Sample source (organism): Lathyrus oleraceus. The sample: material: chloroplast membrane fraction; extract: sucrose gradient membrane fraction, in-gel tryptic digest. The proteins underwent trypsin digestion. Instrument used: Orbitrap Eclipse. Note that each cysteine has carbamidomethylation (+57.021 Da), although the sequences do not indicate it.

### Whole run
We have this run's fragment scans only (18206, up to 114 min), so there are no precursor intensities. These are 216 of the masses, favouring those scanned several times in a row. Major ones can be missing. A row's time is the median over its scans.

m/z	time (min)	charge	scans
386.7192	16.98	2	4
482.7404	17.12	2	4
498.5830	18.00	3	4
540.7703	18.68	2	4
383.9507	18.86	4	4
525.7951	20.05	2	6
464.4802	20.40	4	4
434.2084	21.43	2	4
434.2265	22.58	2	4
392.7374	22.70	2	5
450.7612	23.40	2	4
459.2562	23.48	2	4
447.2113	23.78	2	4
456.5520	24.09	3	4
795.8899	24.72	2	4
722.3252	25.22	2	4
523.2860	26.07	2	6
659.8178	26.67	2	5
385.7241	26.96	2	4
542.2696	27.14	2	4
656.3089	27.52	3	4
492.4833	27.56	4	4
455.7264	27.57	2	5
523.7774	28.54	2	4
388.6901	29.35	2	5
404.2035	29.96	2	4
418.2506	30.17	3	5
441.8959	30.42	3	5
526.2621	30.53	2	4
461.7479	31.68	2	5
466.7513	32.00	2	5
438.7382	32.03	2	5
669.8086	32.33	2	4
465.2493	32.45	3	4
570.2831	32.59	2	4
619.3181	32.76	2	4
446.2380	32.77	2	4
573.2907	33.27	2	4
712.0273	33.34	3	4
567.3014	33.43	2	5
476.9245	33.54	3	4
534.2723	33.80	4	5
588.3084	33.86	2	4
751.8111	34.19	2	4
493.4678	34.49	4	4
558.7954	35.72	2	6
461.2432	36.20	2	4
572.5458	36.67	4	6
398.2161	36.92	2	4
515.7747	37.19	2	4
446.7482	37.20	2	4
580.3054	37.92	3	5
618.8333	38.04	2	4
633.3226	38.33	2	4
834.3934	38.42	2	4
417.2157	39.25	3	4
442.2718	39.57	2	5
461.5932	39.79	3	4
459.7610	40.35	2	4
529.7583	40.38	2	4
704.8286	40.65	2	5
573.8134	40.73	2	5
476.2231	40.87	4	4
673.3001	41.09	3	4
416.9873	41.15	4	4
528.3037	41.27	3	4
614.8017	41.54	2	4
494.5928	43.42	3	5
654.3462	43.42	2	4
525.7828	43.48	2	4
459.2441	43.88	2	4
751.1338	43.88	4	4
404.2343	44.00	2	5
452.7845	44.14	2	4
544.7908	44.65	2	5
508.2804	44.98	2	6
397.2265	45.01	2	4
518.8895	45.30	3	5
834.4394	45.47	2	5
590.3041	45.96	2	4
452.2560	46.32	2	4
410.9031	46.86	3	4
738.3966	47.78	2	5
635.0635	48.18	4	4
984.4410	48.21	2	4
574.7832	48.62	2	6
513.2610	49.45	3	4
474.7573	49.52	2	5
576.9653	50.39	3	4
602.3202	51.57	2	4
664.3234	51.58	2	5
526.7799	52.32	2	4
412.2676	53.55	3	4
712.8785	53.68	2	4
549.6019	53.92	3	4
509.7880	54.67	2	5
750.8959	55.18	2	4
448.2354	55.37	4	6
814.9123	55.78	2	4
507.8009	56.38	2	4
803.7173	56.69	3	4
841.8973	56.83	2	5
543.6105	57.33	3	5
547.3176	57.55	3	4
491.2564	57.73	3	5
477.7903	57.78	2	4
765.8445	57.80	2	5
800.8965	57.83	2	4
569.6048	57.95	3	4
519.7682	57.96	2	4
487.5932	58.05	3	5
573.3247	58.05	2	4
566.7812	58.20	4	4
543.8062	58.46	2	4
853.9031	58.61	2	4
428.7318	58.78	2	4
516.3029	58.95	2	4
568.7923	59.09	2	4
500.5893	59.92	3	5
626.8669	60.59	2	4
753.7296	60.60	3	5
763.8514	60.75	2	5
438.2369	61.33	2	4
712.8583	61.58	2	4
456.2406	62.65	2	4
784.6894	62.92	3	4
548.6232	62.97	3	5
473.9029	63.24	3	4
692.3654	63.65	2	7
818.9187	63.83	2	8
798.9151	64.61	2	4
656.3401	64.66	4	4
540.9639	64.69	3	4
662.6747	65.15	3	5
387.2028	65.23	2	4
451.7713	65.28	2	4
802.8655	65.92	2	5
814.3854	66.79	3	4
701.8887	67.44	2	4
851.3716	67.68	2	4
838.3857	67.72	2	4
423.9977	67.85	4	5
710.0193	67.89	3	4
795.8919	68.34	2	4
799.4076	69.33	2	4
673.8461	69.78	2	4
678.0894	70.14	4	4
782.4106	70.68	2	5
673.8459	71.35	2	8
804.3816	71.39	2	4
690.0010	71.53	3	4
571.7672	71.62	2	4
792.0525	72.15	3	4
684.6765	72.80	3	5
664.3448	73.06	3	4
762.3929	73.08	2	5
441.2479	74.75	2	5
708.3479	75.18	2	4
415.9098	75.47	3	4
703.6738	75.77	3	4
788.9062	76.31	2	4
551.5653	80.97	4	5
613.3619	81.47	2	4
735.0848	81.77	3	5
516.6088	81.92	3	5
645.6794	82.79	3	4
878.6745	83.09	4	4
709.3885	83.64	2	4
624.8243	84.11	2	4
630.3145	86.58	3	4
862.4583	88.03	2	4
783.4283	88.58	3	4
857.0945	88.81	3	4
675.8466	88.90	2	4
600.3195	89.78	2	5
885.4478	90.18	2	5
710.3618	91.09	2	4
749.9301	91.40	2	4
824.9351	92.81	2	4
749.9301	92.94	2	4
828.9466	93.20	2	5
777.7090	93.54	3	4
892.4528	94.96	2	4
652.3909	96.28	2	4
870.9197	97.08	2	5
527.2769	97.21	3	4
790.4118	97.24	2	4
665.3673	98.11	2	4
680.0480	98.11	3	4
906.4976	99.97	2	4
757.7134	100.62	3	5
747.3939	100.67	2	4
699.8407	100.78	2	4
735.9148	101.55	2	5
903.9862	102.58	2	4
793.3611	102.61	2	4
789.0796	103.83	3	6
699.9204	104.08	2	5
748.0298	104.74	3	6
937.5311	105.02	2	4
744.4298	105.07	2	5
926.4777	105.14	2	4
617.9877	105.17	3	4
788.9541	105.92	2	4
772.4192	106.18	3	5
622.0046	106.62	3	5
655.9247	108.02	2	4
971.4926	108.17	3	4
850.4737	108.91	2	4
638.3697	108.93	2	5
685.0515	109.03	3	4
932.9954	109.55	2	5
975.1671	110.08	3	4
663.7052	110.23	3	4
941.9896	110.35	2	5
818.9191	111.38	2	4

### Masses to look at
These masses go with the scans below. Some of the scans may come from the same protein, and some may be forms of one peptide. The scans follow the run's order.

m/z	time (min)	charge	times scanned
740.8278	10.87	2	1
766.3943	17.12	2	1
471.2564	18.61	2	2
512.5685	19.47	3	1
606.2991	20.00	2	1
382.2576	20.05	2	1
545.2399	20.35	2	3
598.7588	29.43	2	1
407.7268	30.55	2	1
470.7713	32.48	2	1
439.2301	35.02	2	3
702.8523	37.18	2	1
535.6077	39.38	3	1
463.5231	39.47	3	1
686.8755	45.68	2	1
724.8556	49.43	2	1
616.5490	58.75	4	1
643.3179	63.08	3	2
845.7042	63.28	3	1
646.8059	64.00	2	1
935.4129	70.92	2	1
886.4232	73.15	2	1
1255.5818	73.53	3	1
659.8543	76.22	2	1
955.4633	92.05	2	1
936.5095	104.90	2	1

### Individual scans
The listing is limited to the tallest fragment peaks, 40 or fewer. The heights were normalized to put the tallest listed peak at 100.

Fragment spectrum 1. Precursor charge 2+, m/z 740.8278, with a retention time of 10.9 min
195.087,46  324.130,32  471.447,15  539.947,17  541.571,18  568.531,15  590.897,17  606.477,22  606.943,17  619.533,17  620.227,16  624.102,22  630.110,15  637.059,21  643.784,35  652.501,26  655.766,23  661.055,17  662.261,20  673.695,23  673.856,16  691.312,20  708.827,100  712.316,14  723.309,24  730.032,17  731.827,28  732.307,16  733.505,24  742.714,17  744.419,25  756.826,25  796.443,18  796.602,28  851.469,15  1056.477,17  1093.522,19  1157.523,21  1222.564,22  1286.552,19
Peak annotations: 1056.477 y8; 1157.523 y9; 1286.552 y10; 643.784 y10^2; 712.316 y11^2; 195.087 b2; 324.130 b3; 1093.522 y9-64; 1222.564 y10-64; 708.827 parent-64^2; 731.827 parent-18^2; 732.307 parent-17^2
Top hit: GHETYQM[Oxidation]EGEKR
Chance of being right: 0.90
Not ruled out: none in contention
From: UDP-N-acetylmuramoyl-L-alanyl-D-glutamate--2,6-diaminopimelate ligase MurE homolog, chloroplastic (KIW84_070875, A0A9D4ZSV2)

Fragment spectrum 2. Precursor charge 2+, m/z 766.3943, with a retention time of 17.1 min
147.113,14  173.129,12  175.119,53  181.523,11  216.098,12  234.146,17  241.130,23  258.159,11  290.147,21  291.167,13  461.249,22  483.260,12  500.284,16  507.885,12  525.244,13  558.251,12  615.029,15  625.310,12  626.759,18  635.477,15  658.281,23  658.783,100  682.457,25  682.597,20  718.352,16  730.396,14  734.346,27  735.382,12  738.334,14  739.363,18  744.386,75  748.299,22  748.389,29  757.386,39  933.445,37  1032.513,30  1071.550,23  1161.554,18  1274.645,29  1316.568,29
Peak annotations: 175.119 y1; 461.249 y4; 718.352 y6; 933.445 y8; 1032.513 y9; 1161.554 y10; 1274.645 y11; 258.159 b2; 500.284 b4; 1071.550 b9; 241.130 b2-17; 483.260 b4-17; 757.386 parent-18^2
Top hit: TRLEVSQQEANTR
Chance of being right: 0.99
Not ruled out: none in contention
From: peptidylprolyl isomerase (KIW84_070097, A0A9D4ZTX9)

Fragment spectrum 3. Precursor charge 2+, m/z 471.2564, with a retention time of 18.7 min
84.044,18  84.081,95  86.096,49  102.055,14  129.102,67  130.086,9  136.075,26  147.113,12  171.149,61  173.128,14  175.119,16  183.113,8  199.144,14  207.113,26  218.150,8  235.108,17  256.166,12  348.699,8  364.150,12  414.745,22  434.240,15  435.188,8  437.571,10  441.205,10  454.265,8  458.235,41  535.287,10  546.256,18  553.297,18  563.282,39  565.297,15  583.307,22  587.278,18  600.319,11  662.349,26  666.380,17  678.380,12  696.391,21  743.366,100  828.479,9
Peak annotations: 175.119 y1; 458.235 y4; 587.278 y5; 743.366 y7; 199.144 b2; 256.166 b3; 441.205 y4-17; 171.149 a2; 84.044 Imm-E-18; 102.055 Imm-E
Top hit: VVGVEPADR
Chance of being right: 0.99
Not ruled out: none in contention
From: Cysteine synthase (KIW84_032860, A0A9D5B2F3)

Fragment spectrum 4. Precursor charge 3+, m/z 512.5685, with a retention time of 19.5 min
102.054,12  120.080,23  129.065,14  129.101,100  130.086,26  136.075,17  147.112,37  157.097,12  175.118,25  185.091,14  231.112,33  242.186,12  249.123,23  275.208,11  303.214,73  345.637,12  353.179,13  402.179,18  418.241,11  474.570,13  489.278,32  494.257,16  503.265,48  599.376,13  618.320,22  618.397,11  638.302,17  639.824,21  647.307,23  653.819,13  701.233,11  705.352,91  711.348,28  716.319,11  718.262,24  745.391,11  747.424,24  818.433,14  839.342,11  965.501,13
Peak annotations: 175.118 y1; 303.214 y2; 418.241 y3; 489.278 y4; 618.320 y5; 705.352 y6; 353.179 y6^2; 818.433 y7; 965.501 y8; 653.819 y11^2; 718.262 b6; 701.233 b6-17; 102.054 Imm-E; 120.080 Imm-F
Top hit: NDGHM[Oxidation]FLSEADKR
Chance of being right: 0.99
Not ruled out: none in contention
From: UDP-N-acetylmuramoyl-L-alanyl-D-glutamate--2,6-diaminopimelate ligase MurE homolog, chloroplastic (KIW84_070875, A0A9D4ZSV2)

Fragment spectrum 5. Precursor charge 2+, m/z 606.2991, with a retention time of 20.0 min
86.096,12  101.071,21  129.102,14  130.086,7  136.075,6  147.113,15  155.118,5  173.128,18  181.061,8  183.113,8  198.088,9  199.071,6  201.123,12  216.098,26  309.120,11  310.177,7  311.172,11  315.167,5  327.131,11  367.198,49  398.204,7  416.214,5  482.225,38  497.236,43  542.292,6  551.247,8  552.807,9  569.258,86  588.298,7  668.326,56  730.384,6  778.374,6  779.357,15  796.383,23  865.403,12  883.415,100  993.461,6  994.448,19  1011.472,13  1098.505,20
Peak annotations: 147.113 y1; 216.098 b2; 779.357 b7; 994.448 b9; 129.102 y1-18; 130.086 y1-17; 201.123 y2-17; 416.214 y4-17; 198.088 b2-18; 199.071 b2-17; 101.071 a1; 86.096 Imm-L/I
Top hit: QSSDFLTSQAK
Chance of being right: 0.90
Not ruled out: none in contention
From: N-acyl-aliphatic-L-amino acid amidohydrolase (KIW84_063189, A0A9D4W897)

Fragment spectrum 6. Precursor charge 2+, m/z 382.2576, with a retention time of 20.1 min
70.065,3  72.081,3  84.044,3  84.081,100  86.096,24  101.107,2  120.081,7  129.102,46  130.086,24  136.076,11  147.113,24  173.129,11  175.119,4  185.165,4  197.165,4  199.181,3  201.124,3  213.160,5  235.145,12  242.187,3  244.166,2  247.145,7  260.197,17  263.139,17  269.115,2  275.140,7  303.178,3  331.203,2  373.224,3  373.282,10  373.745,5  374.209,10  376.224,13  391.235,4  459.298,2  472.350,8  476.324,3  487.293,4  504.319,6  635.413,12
Peak annotations: none made
Top hit: unidentified

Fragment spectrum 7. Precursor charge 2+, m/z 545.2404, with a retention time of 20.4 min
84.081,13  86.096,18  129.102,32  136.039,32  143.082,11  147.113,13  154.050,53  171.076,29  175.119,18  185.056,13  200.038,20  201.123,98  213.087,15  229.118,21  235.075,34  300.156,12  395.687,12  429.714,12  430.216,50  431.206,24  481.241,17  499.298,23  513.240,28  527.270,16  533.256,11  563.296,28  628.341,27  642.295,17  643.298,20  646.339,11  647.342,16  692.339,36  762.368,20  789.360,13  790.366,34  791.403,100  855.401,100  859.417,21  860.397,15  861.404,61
Peak annotations: 175.119 y1; 563.296 y5; 692.339 y6; 855.401 y7; 235.075 b2; 499.298 y5-64; 628.341 y6-64; 791.403 y7-64; 171.076 b2-64; 513.240 parent-64^2; 86.096 Imm-L/I
Top hit: SM[Oxidation]YEAM[Oxidation]GLR
Chance of being right: 0.99
Not ruled out: none in contention
From: UDP-N-acetylmuramoyl-L-alanyl-D-glutamate--2,6-diaminopimelate ligase MurE homolog, chloroplastic (KIW84_070875, A0A9D4ZSV2)
Probably co-isolated: DIAFDQHSR [z=2] - 229.118 b2; 300.156 b3; 527.270 y4; 642.295 y5; 789.360 y6; 860.397 y7

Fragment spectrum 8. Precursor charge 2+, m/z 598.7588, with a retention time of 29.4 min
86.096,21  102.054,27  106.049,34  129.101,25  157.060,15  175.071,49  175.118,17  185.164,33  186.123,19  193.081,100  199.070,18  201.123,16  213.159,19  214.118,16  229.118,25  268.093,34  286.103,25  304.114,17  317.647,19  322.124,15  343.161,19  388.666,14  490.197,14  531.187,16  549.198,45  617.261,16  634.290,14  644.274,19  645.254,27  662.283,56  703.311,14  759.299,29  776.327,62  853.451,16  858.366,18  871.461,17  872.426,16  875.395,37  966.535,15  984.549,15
Peak annotations: 106.049 y1; 193.081 y2; 322.124 y3; 549.198 b5; 662.283 b6; 776.327 b7; 875.395 b8; 175.071 y2-18; 304.114 y3-18; 531.187 b5-18; 644.274 b6-18; 645.254 b6-17; 759.299 b7-17; 858.366 b8-17; 634.290 a6; 186.123 int. NV-28; 201.123 int. VE-28; 214.118 int. NV; 229.118 int. VE; 343.161 int. DNI; 490.197 int. M[Oxidation]DNI; 86.096 Imm-L/I; 102.054 Imm-E
Top hit: ATM[Oxidation]DNINVESS
Chance of being right: 0.99
Not ruled out: none in contention
From: 50S ribosomal protein L21, chloroplastic (KIW84_065065, A0A9D4WEE1)

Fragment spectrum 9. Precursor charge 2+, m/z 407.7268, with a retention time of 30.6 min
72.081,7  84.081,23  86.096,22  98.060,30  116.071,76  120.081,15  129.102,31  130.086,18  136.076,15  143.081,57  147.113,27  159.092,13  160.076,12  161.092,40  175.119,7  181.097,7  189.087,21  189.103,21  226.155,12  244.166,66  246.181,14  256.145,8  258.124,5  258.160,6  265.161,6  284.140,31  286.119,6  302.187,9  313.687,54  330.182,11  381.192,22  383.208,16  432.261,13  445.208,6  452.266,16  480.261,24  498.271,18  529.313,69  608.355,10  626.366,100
Peak annotations: 147.113 y1; 246.181 y2; 432.261 y3; 529.313 y4; 265.161 y4^2; 626.366 y5; 313.687 y5^2; 189.087 b2; 129.102 y1-18; 130.086 y1-17; 161.092 a2; 381.192 int. PPW; 383.208 int. PWV; 480.261 int. PPWV; 72.081 Imm-V; 84.081 Imm-K-17; 159.092 Imm-W
Top hit: STPPWVK
Chance of being right: 0.99
Not ruled out: none in contention
From: Uncharacterized protein (KIW84_061605, A0A9D4W4R7)

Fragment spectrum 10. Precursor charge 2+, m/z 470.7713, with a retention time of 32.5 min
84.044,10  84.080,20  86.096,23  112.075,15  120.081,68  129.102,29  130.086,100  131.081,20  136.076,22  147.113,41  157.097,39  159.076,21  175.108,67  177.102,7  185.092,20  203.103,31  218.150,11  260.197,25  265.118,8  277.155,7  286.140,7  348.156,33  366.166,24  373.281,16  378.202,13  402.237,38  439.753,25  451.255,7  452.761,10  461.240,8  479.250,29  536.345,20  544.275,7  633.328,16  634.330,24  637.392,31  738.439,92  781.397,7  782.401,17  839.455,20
Peak annotations: 147.113 y1; 260.197 y2; 373.281 y3; 536.345 y4; 637.392 y5; 738.439 y6; 203.103 b2; 129.102 y1-18; 130.086 y1-17; 185.092 b2-18; 286.140 b3-18; 175.108 a2; 265.118 int. TY; 277.155 int. YL; 348.156 int. TTY-18; 366.166 int. TTY; 378.202 int. TYL; 479.250 int. TTYL; 84.080 Imm-K-17; 86.096 Imm-L/I; 136.076 Imm-Y
Top hit: TTTTYLIK
Chance of being right: 0.99
Not ruled out: none in contention
From: UDP-N-acetylmuramoyl-L-alanyl-D-glutamate--2,6-diaminopimelate ligase MurE homolog, chloroplastic (KIW84_070875, A0A9D4ZSV2)

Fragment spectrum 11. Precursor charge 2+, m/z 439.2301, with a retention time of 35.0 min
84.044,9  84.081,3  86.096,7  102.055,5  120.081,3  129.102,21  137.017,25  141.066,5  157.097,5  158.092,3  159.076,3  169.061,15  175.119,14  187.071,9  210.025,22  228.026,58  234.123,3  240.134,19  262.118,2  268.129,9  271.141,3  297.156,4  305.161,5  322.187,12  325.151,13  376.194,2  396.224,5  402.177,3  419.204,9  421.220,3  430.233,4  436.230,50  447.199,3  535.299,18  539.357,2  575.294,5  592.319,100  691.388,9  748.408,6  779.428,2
Peak annotations: none made
Top hit: unidentified

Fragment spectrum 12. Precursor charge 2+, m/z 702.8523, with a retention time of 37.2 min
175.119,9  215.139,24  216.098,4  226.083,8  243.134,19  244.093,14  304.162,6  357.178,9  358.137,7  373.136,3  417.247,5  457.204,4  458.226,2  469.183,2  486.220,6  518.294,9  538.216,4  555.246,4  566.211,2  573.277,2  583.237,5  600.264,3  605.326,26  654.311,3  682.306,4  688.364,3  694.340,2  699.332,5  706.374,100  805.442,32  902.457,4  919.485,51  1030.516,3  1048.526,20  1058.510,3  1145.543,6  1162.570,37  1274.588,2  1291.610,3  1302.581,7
Peak annotations: 175.119 y1; 304.162 y2; 417.247 y3; 518.294 y4; 605.326 y5; 706.374 y6; 805.442 y7; 919.485 y8; 1048.526 y9; 1162.570 y10; 1291.610 y11; 243.134 b2; 357.178 b3; 486.220 b4; 600.264 b5; 699.332 b6; 688.364 y6-18; 902.457 y8-17; 1030.516 y9-18; 1145.543 y10-17; 573.277 y10-17^2; 1274.588 y11-17; 583.237 b5-17; 682.306 b6-17; 215.139 a2; 458.226 a4; 694.340 parent-17^2; 216.098 int. EN-28; 226.083 int. EN-18; 244.093 int. EN; 358.137 int. NEN; 373.136 int. ENE; 457.204 int. NENV
Top hit: LENENVTSTIER
Chance of being right: 0.99
Not ruled out: none in contention
From: Plastid division protein PDV2 (KIW84_075564, A0A9D4VVP6)

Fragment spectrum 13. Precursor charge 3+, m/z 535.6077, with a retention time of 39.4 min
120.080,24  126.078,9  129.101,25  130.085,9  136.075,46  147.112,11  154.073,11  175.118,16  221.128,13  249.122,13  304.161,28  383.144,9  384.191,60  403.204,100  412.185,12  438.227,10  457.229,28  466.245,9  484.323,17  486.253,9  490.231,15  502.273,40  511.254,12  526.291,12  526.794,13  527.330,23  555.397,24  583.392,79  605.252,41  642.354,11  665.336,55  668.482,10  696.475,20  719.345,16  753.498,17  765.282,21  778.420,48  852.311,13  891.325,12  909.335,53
Peak annotations: 175.118 y1; 304.161 y2; 605.252 y5; 765.282 y6; 383.144 y6^2; 852.311 y7; 909.335 y8; 484.323 b4; 583.392 b5; 696.475 b6; 753.498 b7; 891.325 y8-18; 555.397 a5; 668.482 a6
Top hit: RIITVIGSCGEDER
Chance of being right: 0.99
Not ruled out: none in contention
From: UDP-N-acetylmuramoyl-L-alanyl-D-glutamate--2,6-diaminopimelate ligase MurE homolog, chloroplastic (KIW84_070875, A0A9D4ZSV2)

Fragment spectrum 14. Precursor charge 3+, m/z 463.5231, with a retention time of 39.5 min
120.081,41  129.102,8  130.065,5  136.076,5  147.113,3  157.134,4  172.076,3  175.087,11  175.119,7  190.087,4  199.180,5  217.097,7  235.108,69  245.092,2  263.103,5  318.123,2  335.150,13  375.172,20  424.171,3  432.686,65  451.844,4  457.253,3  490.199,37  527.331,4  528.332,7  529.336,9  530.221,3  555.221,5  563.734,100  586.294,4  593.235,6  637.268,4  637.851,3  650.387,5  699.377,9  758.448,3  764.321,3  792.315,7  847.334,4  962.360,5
Peak annotations: 175.119 y1; 335.150 y2; 593.235 y4; 375.172 y5^2; 432.686 y6^2; 490.199 y7^2; 563.734 y8^2; 637.268 y9^2; 263.103 b2; 318.123 y2-17; 847.334 y6-17; 424.171 y6-17^2; 962.360 y7-17; 555.221 y8-17^2; 245.092 b2-18; 235.108 a2; 530.221 int. DREE; 120.081 Imm-F
Top hit: DFFDDREECR
Chance of being right: 0.99
Not ruled out: none in contention
From: UDP-N-acetylmuramoyl-L-alanyl-D-glutamate--2,6-diaminopimelate ligase MurE homolog, chloroplastic (KIW84_070875, A0A9D4ZSV2)

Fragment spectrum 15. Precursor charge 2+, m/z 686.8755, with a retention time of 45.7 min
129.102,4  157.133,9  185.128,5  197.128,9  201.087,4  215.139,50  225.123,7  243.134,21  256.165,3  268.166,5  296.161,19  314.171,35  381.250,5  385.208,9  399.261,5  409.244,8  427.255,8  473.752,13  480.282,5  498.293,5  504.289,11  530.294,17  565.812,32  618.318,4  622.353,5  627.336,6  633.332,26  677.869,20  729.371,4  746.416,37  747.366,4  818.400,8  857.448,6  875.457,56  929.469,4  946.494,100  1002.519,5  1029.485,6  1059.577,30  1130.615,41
Peak annotations: 504.289 y4; 633.332 y5; 746.416 y6; 875.457 y7; 946.494 y8; 473.752 y8^2; 1059.577 y9; 530.294 y9^2; 1130.615 y10; 565.812 y10^2; 622.353 y11^2; 243.134 b2; 314.171 b3; 427.255 b4; 498.293 b5; 627.336 b6; 129.102 y1-18; 857.448 y7-18; 929.469 y8-17; 225.123 b2-18; 296.161 b3-18; 409.244 b4-18; 480.282 b5-18; 215.139 a2; 399.261 a4; 677.869 parent-18^2; 157.133 int. IA-28; 185.128 int. IA; 201.087 int. AE; 256.165 int. ALA; 385.208 int. ALAE
Top hit: EIALAEIENSRK
Chance of being right: 0.99
Not ruled out: none in contention
From: Plastid division protein PDV2 (KIW84_075564, A0A9D4VVP6)

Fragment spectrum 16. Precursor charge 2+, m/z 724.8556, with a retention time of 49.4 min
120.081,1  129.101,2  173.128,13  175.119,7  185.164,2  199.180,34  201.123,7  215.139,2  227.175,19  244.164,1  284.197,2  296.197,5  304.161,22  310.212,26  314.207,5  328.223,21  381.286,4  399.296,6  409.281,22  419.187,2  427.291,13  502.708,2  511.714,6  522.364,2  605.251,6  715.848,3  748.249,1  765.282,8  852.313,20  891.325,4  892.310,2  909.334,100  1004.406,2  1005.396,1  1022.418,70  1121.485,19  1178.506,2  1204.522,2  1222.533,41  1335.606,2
Against scan 13, the neutral mass is about 156.10 Da lighter. Shared peaks include scan 13's y1, y2, y5, y6, y7 and y8. Moved by the same mass: scan 13's b4 to 328.223 (b3 here), b5 to 427.291 (b4 here).
Peak annotations: 175.119 y1; 304.161 y2; 419.187 y3; 605.251 y5; 765.282 y6; 852.313 y7; 909.334 y8; 1022.418 y9; 511.714 y9^2; 1121.485 y10; 1222.533 y11; 227.175 b2; 328.223 b3; 427.291 b4; 748.249 y6-17; 891.325 y8-18; 892.310 y8-17; 1004.406 y9-18; 1005.396 y9-17; 502.708 y9-18^2; 1204.522 y11-18; 310.212 b3-18; 409.281 b4-18; 522.364 b5-18; 199.180 a2; 399.296 a4; 715.848 parent-18^2; 173.128 int. TV-28; 201.123 int. TV; 215.139 int. IT; 296.197 int. ITV-18; 314.207 int. ITV
Top hit: IITVIGSCGEDER
Chance of being right: 0.99
Not ruled out: none in contention
From: UDP-N-acetylmuramoyl-L-alanyl-D-glutamate--2,6-diaminopimelate ligase MurE homolog, chloroplastic (KIW84_070875, A0A9D4ZSV2)

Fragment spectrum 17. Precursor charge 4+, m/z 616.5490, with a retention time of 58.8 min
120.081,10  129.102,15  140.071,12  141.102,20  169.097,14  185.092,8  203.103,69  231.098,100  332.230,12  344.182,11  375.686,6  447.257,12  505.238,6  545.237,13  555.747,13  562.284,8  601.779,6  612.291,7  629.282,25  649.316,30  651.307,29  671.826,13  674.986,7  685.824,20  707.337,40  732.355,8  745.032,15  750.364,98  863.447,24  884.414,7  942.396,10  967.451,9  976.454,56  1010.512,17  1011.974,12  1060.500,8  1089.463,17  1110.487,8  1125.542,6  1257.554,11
Peak annotations: 332.230 y3; 447.257 y4; 562.284 y5; 649.316 y6; 750.364 y7; 375.686 y7^2; 863.447 y8; 1010.512 y9; 1125.542 y10; 884.414 y15^2; 976.454 y17^2; 651.307 y17^3; 1011.974 y18^2; 674.986 y18^3; 1060.500 y19^2; 707.337 y19^3; 745.032 y20^3; 231.098 b2; 344.182 b3; 129.102 y1-18; 732.355 y7-18; 967.451 y17-18^2; 203.103 a2; 612.291 parent-17^4; 141.102 int. PA-28; 169.097 int. PA; 185.092 int. PS; 120.081 Imm-F
Top hit: TELPAPSHDKDFDFITSDDGKK
Chance of being right: 0.99
Not ruled out: none in contention
From: Uncharacterized protein (KIW84_061605, A0A9D4W4R7)

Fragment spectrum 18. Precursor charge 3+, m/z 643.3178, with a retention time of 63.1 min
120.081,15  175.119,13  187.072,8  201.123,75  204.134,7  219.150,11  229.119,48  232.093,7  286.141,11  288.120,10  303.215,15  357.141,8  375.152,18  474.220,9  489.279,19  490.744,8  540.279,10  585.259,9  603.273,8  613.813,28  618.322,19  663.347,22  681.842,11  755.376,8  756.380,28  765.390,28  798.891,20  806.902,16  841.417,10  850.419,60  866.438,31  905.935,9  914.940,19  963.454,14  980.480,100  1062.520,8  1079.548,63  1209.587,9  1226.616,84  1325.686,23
Peak annotations: 175.119 y1; 303.215 y2; 489.279 y4; 618.322 y5; 765.390 y6; 866.438 y7; 980.480 y8; 490.744 y8^2; 1079.548 y9; 540.279 y9^2; 1226.616 y10; 613.813 y10^2; 1325.686 y11; 663.347 y11^2; 756.380 y13^2; 806.902 y14^2; 850.419 y15^2; 914.940 y16^2; 229.119 b2; 474.220 b5; 1062.520 b10; 963.454 y8-17; 1209.587 y10-17; 841.417 y15-18^2; 905.935 y16-18^2; 201.123 a2; 187.072 int. GE; 286.141 int. GEV; 288.120 int. TGE; 375.152 int. ESTG; 120.081 Imm-F
Top hit: VESTGEVFVNTFEGEKR
Chance of being right: 0.99
Not ruled out: none in contention
From: peptidylprolyl isomerase (KIW84_070097, A0A9D4ZTX9)

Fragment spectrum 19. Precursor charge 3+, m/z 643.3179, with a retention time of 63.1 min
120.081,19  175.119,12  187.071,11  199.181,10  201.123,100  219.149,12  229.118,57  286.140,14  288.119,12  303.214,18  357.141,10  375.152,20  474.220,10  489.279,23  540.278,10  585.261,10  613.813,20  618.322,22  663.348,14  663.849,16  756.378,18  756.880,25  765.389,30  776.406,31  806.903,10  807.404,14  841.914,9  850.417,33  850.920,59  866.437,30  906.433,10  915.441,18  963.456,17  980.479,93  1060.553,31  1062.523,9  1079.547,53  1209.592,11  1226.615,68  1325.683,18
The same precursor as scan 18 and at about the same time. The peaks in common include scan 18's y9^2, y10, y10^2, y11, y11^2, y13^2, y14^2 and y15^2.
Peak annotations: 175.119 y1; 303.214 y2; 489.279 y4; 618.322 y5; 765.389 y6; 866.437 y7; 980.479 y8; 1079.547 y9; 540.278 y9^2; 1226.615 y10; 613.813 y10^2; 1325.683 y11; 663.348 y11^2; 756.378 y13^2; 806.903 y14^2; 850.417 y15^2; 229.118 b2; 474.220 b5; 963.456 y8-17; 1209.592 y10-17; 906.433 y16-17^2; 201.123 a2; 187.071 int. GE; 286.140 int. GEV; 288.119 int. TGE; 375.152 int. ESTG; 120.081 Imm-F; 663.849 y11^2 isotope; 756.880 y13^2 isotope; 807.404 y14^2 isotope; 850.920 y15^2 isotope
Top hit: VESTGEVFVNTFEGEKR
Chance of being right: 0.99
Not ruled out: none in contention
From: peptidylprolyl isomerase (KIW84_070097, A0A9D4ZTX9)

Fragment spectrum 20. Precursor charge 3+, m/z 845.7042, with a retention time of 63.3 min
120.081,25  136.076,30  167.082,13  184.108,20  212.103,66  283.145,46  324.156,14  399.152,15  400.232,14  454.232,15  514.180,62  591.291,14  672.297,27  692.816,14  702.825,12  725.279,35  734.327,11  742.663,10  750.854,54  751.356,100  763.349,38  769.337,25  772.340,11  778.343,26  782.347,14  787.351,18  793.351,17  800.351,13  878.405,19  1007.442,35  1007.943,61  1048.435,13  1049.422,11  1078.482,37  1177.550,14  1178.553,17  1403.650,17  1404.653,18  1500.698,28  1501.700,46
Peak annotations: 454.232 y4; 591.291 y5; 878.405 y8; 1007.442 y9; 1078.482 y10; 1177.550 y11; 1403.650 y13; 1500.698 y14; 750.854 y14^2; 787.351 b7-18; 283.145 a2; 324.156 int. PPE; 399.152 int. PADD; 514.180 int. PADDD; 120.081 Imm-F; 136.076 Imm-Y; 1178.553 y11 isotope; 1404.653 y13 isotope; 1501.700 y14 isotope
Top hit: FYPNPADDDPPEVAEDTAHGYSK
Chance of being right: 0.90
Not ruled out: none in contention
From: UDP-N-acetylmuramoyl-L-alanyl-D-glutamate--2,6-diaminopimelate ligase MurE homolog, chloroplastic (KIW84_070875, A0A9D4ZSV2)

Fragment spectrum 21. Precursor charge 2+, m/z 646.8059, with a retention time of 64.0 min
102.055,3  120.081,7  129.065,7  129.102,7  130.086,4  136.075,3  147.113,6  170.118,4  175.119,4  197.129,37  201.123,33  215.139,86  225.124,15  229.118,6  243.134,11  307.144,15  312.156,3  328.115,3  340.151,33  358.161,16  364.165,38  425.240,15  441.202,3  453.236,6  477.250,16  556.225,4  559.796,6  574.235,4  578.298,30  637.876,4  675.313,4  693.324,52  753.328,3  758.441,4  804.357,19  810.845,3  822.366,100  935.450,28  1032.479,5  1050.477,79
Peak annotations: 147.113 y1; 307.144 y2; 364.165 y3; 477.250 y4; 578.298 y5; 693.324 y6; 822.366 y7; 935.450 y8; 1050.477 y9; 243.134 b2; 358.161 b3; 129.102 y1-18; 130.086 y1-17; 675.313 y6-18; 804.357 y7-18; 225.124 b2-18; 340.151 b3-18; 453.236 b4-18; 102.055 a1; 215.139 a2; 201.123 int. ID-28; 229.118 int. ID
Top hit: EIDIEDTLGCK
Chance of being right: 0.99
Not ruled out: none in contention
From: UDP-N-acetylmuramoyl-L-alanyl-D-glutamate--2,6-diaminopimelate ligase MurE homolog, chloroplastic (KIW84_070875, A0A9D4ZSV2)

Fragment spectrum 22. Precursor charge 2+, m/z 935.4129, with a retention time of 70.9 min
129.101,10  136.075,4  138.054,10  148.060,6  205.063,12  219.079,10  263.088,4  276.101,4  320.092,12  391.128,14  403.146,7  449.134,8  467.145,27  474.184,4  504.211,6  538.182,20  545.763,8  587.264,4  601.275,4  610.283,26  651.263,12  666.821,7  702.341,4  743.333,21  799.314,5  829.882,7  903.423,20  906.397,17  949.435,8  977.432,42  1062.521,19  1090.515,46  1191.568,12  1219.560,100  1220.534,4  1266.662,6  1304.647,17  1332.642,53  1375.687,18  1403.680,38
Peak annotations: 148.060 y1; 263.088 y2; 467.145 y4; 538.182 y5; 651.263 y6; 743.333 b7; 906.397 b8; 977.432 b9; 1090.515 b10; 545.763 b10^2; 1219.560 b11; 610.283 b11^2; 1332.642 b12; 666.821 b12^2; 1403.680 b13; 702.341 b13^2; 403.146 y4-64; 449.134 y4-18; 474.184 y5-64; 587.264 y6-64; 601.275 b11-18^2; 949.435 a9; 1062.521 a10; 1191.568 a11; 1304.647 a12; 1375.687 a13; 205.063 int. M[Oxidation]G; 219.079 int. AM[Oxidation]; 276.101 int. AM[Oxidation]G; 320.092 int. M[Oxidation]GD; 391.128 int. AM[Oxidation]GD; 136.075 Imm-Y
Top hit: GAVERDDYALELAM[Oxidation]GDE
Chance of being right: 0.99
Not ruled out: none in contention
From: Ferredoxin (KIW84_042422, A0A9D4XCQ0)

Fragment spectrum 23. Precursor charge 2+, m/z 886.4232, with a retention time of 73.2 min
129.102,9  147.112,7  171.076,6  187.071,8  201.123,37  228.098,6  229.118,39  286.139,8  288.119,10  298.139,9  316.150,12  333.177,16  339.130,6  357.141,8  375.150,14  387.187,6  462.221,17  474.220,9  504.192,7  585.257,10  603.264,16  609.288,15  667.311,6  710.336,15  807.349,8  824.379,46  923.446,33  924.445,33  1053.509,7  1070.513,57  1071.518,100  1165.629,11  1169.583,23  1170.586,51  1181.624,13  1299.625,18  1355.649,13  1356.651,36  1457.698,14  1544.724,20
Relative to scan 18, the neutral mass is about 156.10 Da lighter. Recurring here: scan 18's b2 and b5. Shifted by that mass: that scan's y2 to 147.112 (y1 here), y4 to 333.177 (y3 here), y5 to 462.221 (y4 here), y6 to 609.288 (y5 here), y7 to 710.336 (y6 here).
Peak annotations: 147.112 y1; 333.177 y3; 462.221 y4; 609.288 y5; 710.336 y6; 824.379 y7; 923.446 y8; 1070.513 y9; 1169.583 y10; 1355.649 y12; 229.118 b2; 316.150 b3; 474.220 b5; 603.264 b6; 129.102 y1-18; 807.349 y7-17; 298.139 b3-18; 585.257 b6-18; 201.123 a2; 187.071 int. GE; 286.139 int. GEV; 288.119 int. TGE; 375.150 int. ESTG; 387.187 int. TGEV; 924.445 y8 isotope
Top hit: VESTGEVFVNTFEGEK
Chance of being right: 0.99
Not ruled out: none in contention
From: peptidylprolyl isomerase (KIW84_070097, A0A9D4ZTX9)

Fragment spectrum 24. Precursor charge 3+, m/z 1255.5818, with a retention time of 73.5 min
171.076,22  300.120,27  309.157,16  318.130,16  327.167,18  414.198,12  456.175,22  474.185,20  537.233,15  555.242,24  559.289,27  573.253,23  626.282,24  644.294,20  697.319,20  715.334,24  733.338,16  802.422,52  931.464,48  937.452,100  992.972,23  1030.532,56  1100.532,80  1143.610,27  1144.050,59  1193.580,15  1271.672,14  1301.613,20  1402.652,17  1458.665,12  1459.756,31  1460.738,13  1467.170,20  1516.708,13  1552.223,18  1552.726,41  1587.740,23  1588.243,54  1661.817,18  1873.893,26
Peak annotations: 559.289 y4; 802.422 y6; 931.464 y7; 1030.532 y8; 1143.610 y9; 1271.672 y10; 1459.756 y12; 1661.817 y14; 1873.893 y16; 937.452 y16^2; 1100.532 y19^2; 1144.050 y20^2; 1193.580 y21^2; 1301.613 y23^2; 1402.652 y25^2; 1467.170 y26^2; 1516.708 y27^2; 1552.223 y28^2; 1587.740 y29^2; 318.130 b3; 733.338 b8; 992.972 y17-17^2; 1458.665 y26-17^2; 171.076 b2-18; 300.120 b3-18; 474.185 b5-18; 573.253 b6-18; 644.294 b7-18; 309.157 int. PTQ-18; 327.167 int. PTQ; 414.198 int. SPTQ; 626.282 int. PTQPDS; 1552.726 y28^2 isotope; 1588.243 y29^2 isotope
Top hit: STESSVAAVESDSEVSPTQPDSDSTQIVESRPWEK
Chance of being right: 0.99
Not ruled out: none in contention
From: 50S ribosomal protein L21, chloroplastic (KIW84_065065, A0A9D4WEE1)

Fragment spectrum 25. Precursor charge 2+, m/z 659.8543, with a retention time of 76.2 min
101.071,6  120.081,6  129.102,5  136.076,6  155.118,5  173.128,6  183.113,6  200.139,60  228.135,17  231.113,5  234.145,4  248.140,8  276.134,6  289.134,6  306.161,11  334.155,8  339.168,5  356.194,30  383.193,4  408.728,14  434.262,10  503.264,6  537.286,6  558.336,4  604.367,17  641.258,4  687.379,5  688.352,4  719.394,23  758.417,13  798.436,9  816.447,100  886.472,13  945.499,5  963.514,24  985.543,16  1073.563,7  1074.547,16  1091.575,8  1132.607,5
Peak annotations: 234.145 y2; 434.262 y4; 604.367 y6; 719.394 y7; 816.447 y8; 408.728 y8^2; 963.514 y9; 1091.575 y10; 228.135 b2; 356.194 b3; 503.264 b4; 129.102 y1-18; 798.436 y8-18; 945.499 y9-18; 1073.563 y10-18; 1074.547 y10-17; 537.286 y10-18^2; 339.168 b3-17; 200.139 a2; 248.140 int. QF-28; 276.134 int. QF; 383.193 int. PN[Deamidated]GI; 101.071 Imm-Q; 120.081 Imm-F
Top hit: NIQFPN[Deamidated]GISLSK
Chance of being right: 0.99
Not ruled out: none in contention
From: Cohesin loading factor Ssl3 (KIW84_075504, A0A9D4VWW2)

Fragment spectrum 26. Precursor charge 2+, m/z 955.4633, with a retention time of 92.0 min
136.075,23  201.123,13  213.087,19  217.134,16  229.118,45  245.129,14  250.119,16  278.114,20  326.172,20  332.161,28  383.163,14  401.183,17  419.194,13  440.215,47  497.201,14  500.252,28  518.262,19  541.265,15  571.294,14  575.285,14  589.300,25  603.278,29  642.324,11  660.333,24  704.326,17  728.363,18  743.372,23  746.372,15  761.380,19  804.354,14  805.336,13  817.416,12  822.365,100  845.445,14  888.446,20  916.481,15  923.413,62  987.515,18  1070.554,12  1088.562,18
Peak annotations: 383.163 y4; 497.201 y5; 822.365 y8; 923.413 y9; 229.118 b2; 746.372 b7; 845.445 b8; 916.481 b9; 987.515 b10; 1088.562 b11; 804.354 y8-18; 805.336 y8-17; 728.363 b7-18; 1070.554 b11-18; 201.123 a2; 213.087 int. PD; 217.134 int. PF-28; 245.129 int. PF; 250.119 int. NY-28; 278.114 int. NY; 326.172 int. EVP; 332.161 int. PFS; 419.194 int. PFSS; 440.215 int. PDIN; 518.262 int. PFSSV; 589.300 int. PFSSVA; 603.278 int. PDINY; 136.075 Imm-Y
Top hit: VEVPFSSVAATPDINYGSG
Chance of being right: 0.90
Not ruled out: none in contention
From: Plastid division protein PDV2 (KIW84_075564, A0A9D4VVP6)

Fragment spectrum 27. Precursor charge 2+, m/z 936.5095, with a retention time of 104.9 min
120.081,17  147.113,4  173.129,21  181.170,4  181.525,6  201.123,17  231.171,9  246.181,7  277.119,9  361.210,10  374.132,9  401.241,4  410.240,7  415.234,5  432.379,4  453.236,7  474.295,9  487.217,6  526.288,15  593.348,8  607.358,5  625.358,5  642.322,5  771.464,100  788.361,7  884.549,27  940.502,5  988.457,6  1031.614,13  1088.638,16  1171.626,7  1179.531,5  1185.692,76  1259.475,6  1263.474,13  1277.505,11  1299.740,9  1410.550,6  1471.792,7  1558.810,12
Peak annotations: 147.113 y1; 246.181 y2; 361.210 y3; 474.295 y4; 771.464 y7; 884.549 y8; 1031.614 y9; 1088.638 y10; 1185.692 y11; 593.348 y11^2; 1299.740 y12; 1471.792 y14; 1558.810 y15; 201.123 b2; 401.241 b4; 173.129 a2; 374.132 int. SGDN; 415.234 int. PGFI; 526.288 int. PSILD; 625.358 int. PSILDV; 120.081 Imm-F
Top hit: SIISGDNPGFIPSILDVK
Chance of being right: 0.99
Not ruled out: none in contention
From: Cysteine synthase (KIW84_032860, A0A9D5B2F3)

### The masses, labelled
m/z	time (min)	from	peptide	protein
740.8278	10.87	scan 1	GHETYQM[Oxidation]EGEKR	UDP-N-acetylmuramoyl-L-alanyl-D-glutamate--2,6-diaminopimelate ligase MurE homolog, chloroplastic (A0A9D4ZSV2)
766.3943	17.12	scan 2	TRLEVSQQEANTR	peptidylprolyl isomerase (A0A9D4ZTX9)
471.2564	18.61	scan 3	VVGVEPADR	Cysteine synthase (A0A9D5B2F3)
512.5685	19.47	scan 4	NDGHM[Oxidation]FLSEADKR	UDP-N-acetylmuramoyl-L-alanyl-D-glutamate--2,6-diaminopimelate ligase MurE homolog, chloroplastic (A0A9D4ZSV2)
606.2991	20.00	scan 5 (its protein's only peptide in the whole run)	QSSDFLTSQAK	N-acyl-aliphatic-L-amino acid amidohydrolase (A0A9D4W897) (rests on one peptide)
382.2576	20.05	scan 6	no label	-
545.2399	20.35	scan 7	SM[Oxidation]YEAM[Oxidation]GLR	UDP-N-acetylmuramoyl-L-alanyl-D-glutamate--2,6-diaminopimelate ligase MurE homolog, chloroplastic (A0A9D4ZSV2)
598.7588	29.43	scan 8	ATM[Oxidation]DNINVESS	50S ribosomal protein L21, chloroplastic (A0A9D4WEE1)
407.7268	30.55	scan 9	STPPWVK	Uncharacterized protein (A0A9D4W4R7)
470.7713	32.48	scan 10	TTTTYLIK	UDP-N-acetylmuramoyl-L-alanyl-D-glutamate--2,6-diaminopimelate ligase MurE homolog, chloroplastic (A0A9D4ZSV2)
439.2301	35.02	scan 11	no label	-
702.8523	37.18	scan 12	LENENVTSTIER	Plastid division protein PDV2 (A0A9D4VVP6)
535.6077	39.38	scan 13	RIITVIGSCGEDER	UDP-N-acetylmuramoyl-L-alanyl-D-glutamate--2,6-diaminopimelate ligase MurE homolog, chloroplastic (A0A9D4ZSV2)
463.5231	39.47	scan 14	DFFDDREECR	UDP-N-acetylmuramoyl-L-alanyl-D-glutamate--2,6-diaminopimelate ligase MurE homolog, chloroplastic (A0A9D4ZSV2)
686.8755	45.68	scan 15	EIALAEIENSRK	Plastid division protein PDV2 (A0A9D4VVP6)
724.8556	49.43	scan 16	IITVIGSCGEDER	UDP-N-acetylmuramoyl-L-alanyl-D-glutamate--2,6-diaminopimelate ligase MurE homolog, chloroplastic (A0A9D4ZSV2)
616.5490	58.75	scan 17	TELPAPSHDKDFDFITSDDGKK	Uncharacterized protein (A0A9D4W4R7)
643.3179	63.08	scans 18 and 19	VESTGEVFVNTFEGEKR	peptidylprolyl isomerase (A0A9D4ZTX9)
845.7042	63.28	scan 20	FYPNPADDDPPEVAEDTAHGYSK	UDP-N-acetylmuramoyl-L-alanyl-D-glutamate--2,6-diaminopimelate ligase MurE homolog, chloroplastic (A0A9D4ZSV2)
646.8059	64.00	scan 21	EIDIEDTLGCK	UDP-N-acetylmuramoyl-L-alanyl-D-glutamate--2,6-diaminopimelate ligase MurE homolog, chloroplastic (A0A9D4ZSV2)
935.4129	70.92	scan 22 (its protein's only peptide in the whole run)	GAVERDDYALELAM[Oxidation]GDE	Ferredoxin (A0A9D4XCQ0) (rests on one peptide)
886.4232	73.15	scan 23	VESTGEVFVNTFEGEK	peptidylprolyl isomerase (A0A9D4ZTX9)
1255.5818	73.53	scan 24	STESSVAAVESDSEVSPTQPDSDSTQIVESRPWEK	50S ribosomal protein L21, chloroplastic (A0A9D4WEE1)
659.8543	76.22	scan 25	NIQFPN[Deamidated]GISLSK	Cohesin loading factor Ssl3 (A0A9D4VWW2)
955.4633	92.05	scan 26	VEVPFSSVAATPDINYGSG	Plastid division protein PDV2 (A0A9D4VVP6)
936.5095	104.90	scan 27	SIISGDNPGFIPSILDVK	Cysteine synthase (A0A9D5B2F3)

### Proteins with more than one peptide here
- Scans 1, 4, 7, 10, 13, 14, 16, 20 and 21: 9 peptides of UDP-N-acetylmuramoyl-L-alanyl-D-glutamate--2,6-diaminopimelate ligase MurE homolog, chloroplastic (KIW84_070875, A0A9D4ZSV2). These scans cover residues 54-76, 276-288, 298-308, 347-363, 601-614 and 708-729 of its 756 residues.
- Scans 2, 18, 19 and 23: 3 peptides of peptidylprolyl isomerase (KIW84_070097, A0A9D4ZTX9). These scans cover residues 112-124 and 165-181 of its 256 residues.
- Scans 3 and 27: 2 peptides of Cysteine synthase (KIW84_032860, A0A9D5B2F3). These scans cover residues 270-296 of its 376 residues.
- Scans 8 and 24: 2 peptides of 50S ribosomal protein L21, chloroplastic (KIW84_065065, A0A9D4WEE1). These scans cover residues 61-95 and 207-217 of its 217 residues.
- Scans 9 and 17: 2 peptides of Uncharacterized protein (KIW84_061605, A0A9D4W4R7). These scans cover residues 173-194 and 249-255 of its 288 residues.
- Scans 12, 15 and 26: 3 peptides of Plastid division protein PDV2 (KIW84_075564, A0A9D4VVP6). These scans cover residues 78-89, 233-244 and 267-285 of its 285 residues.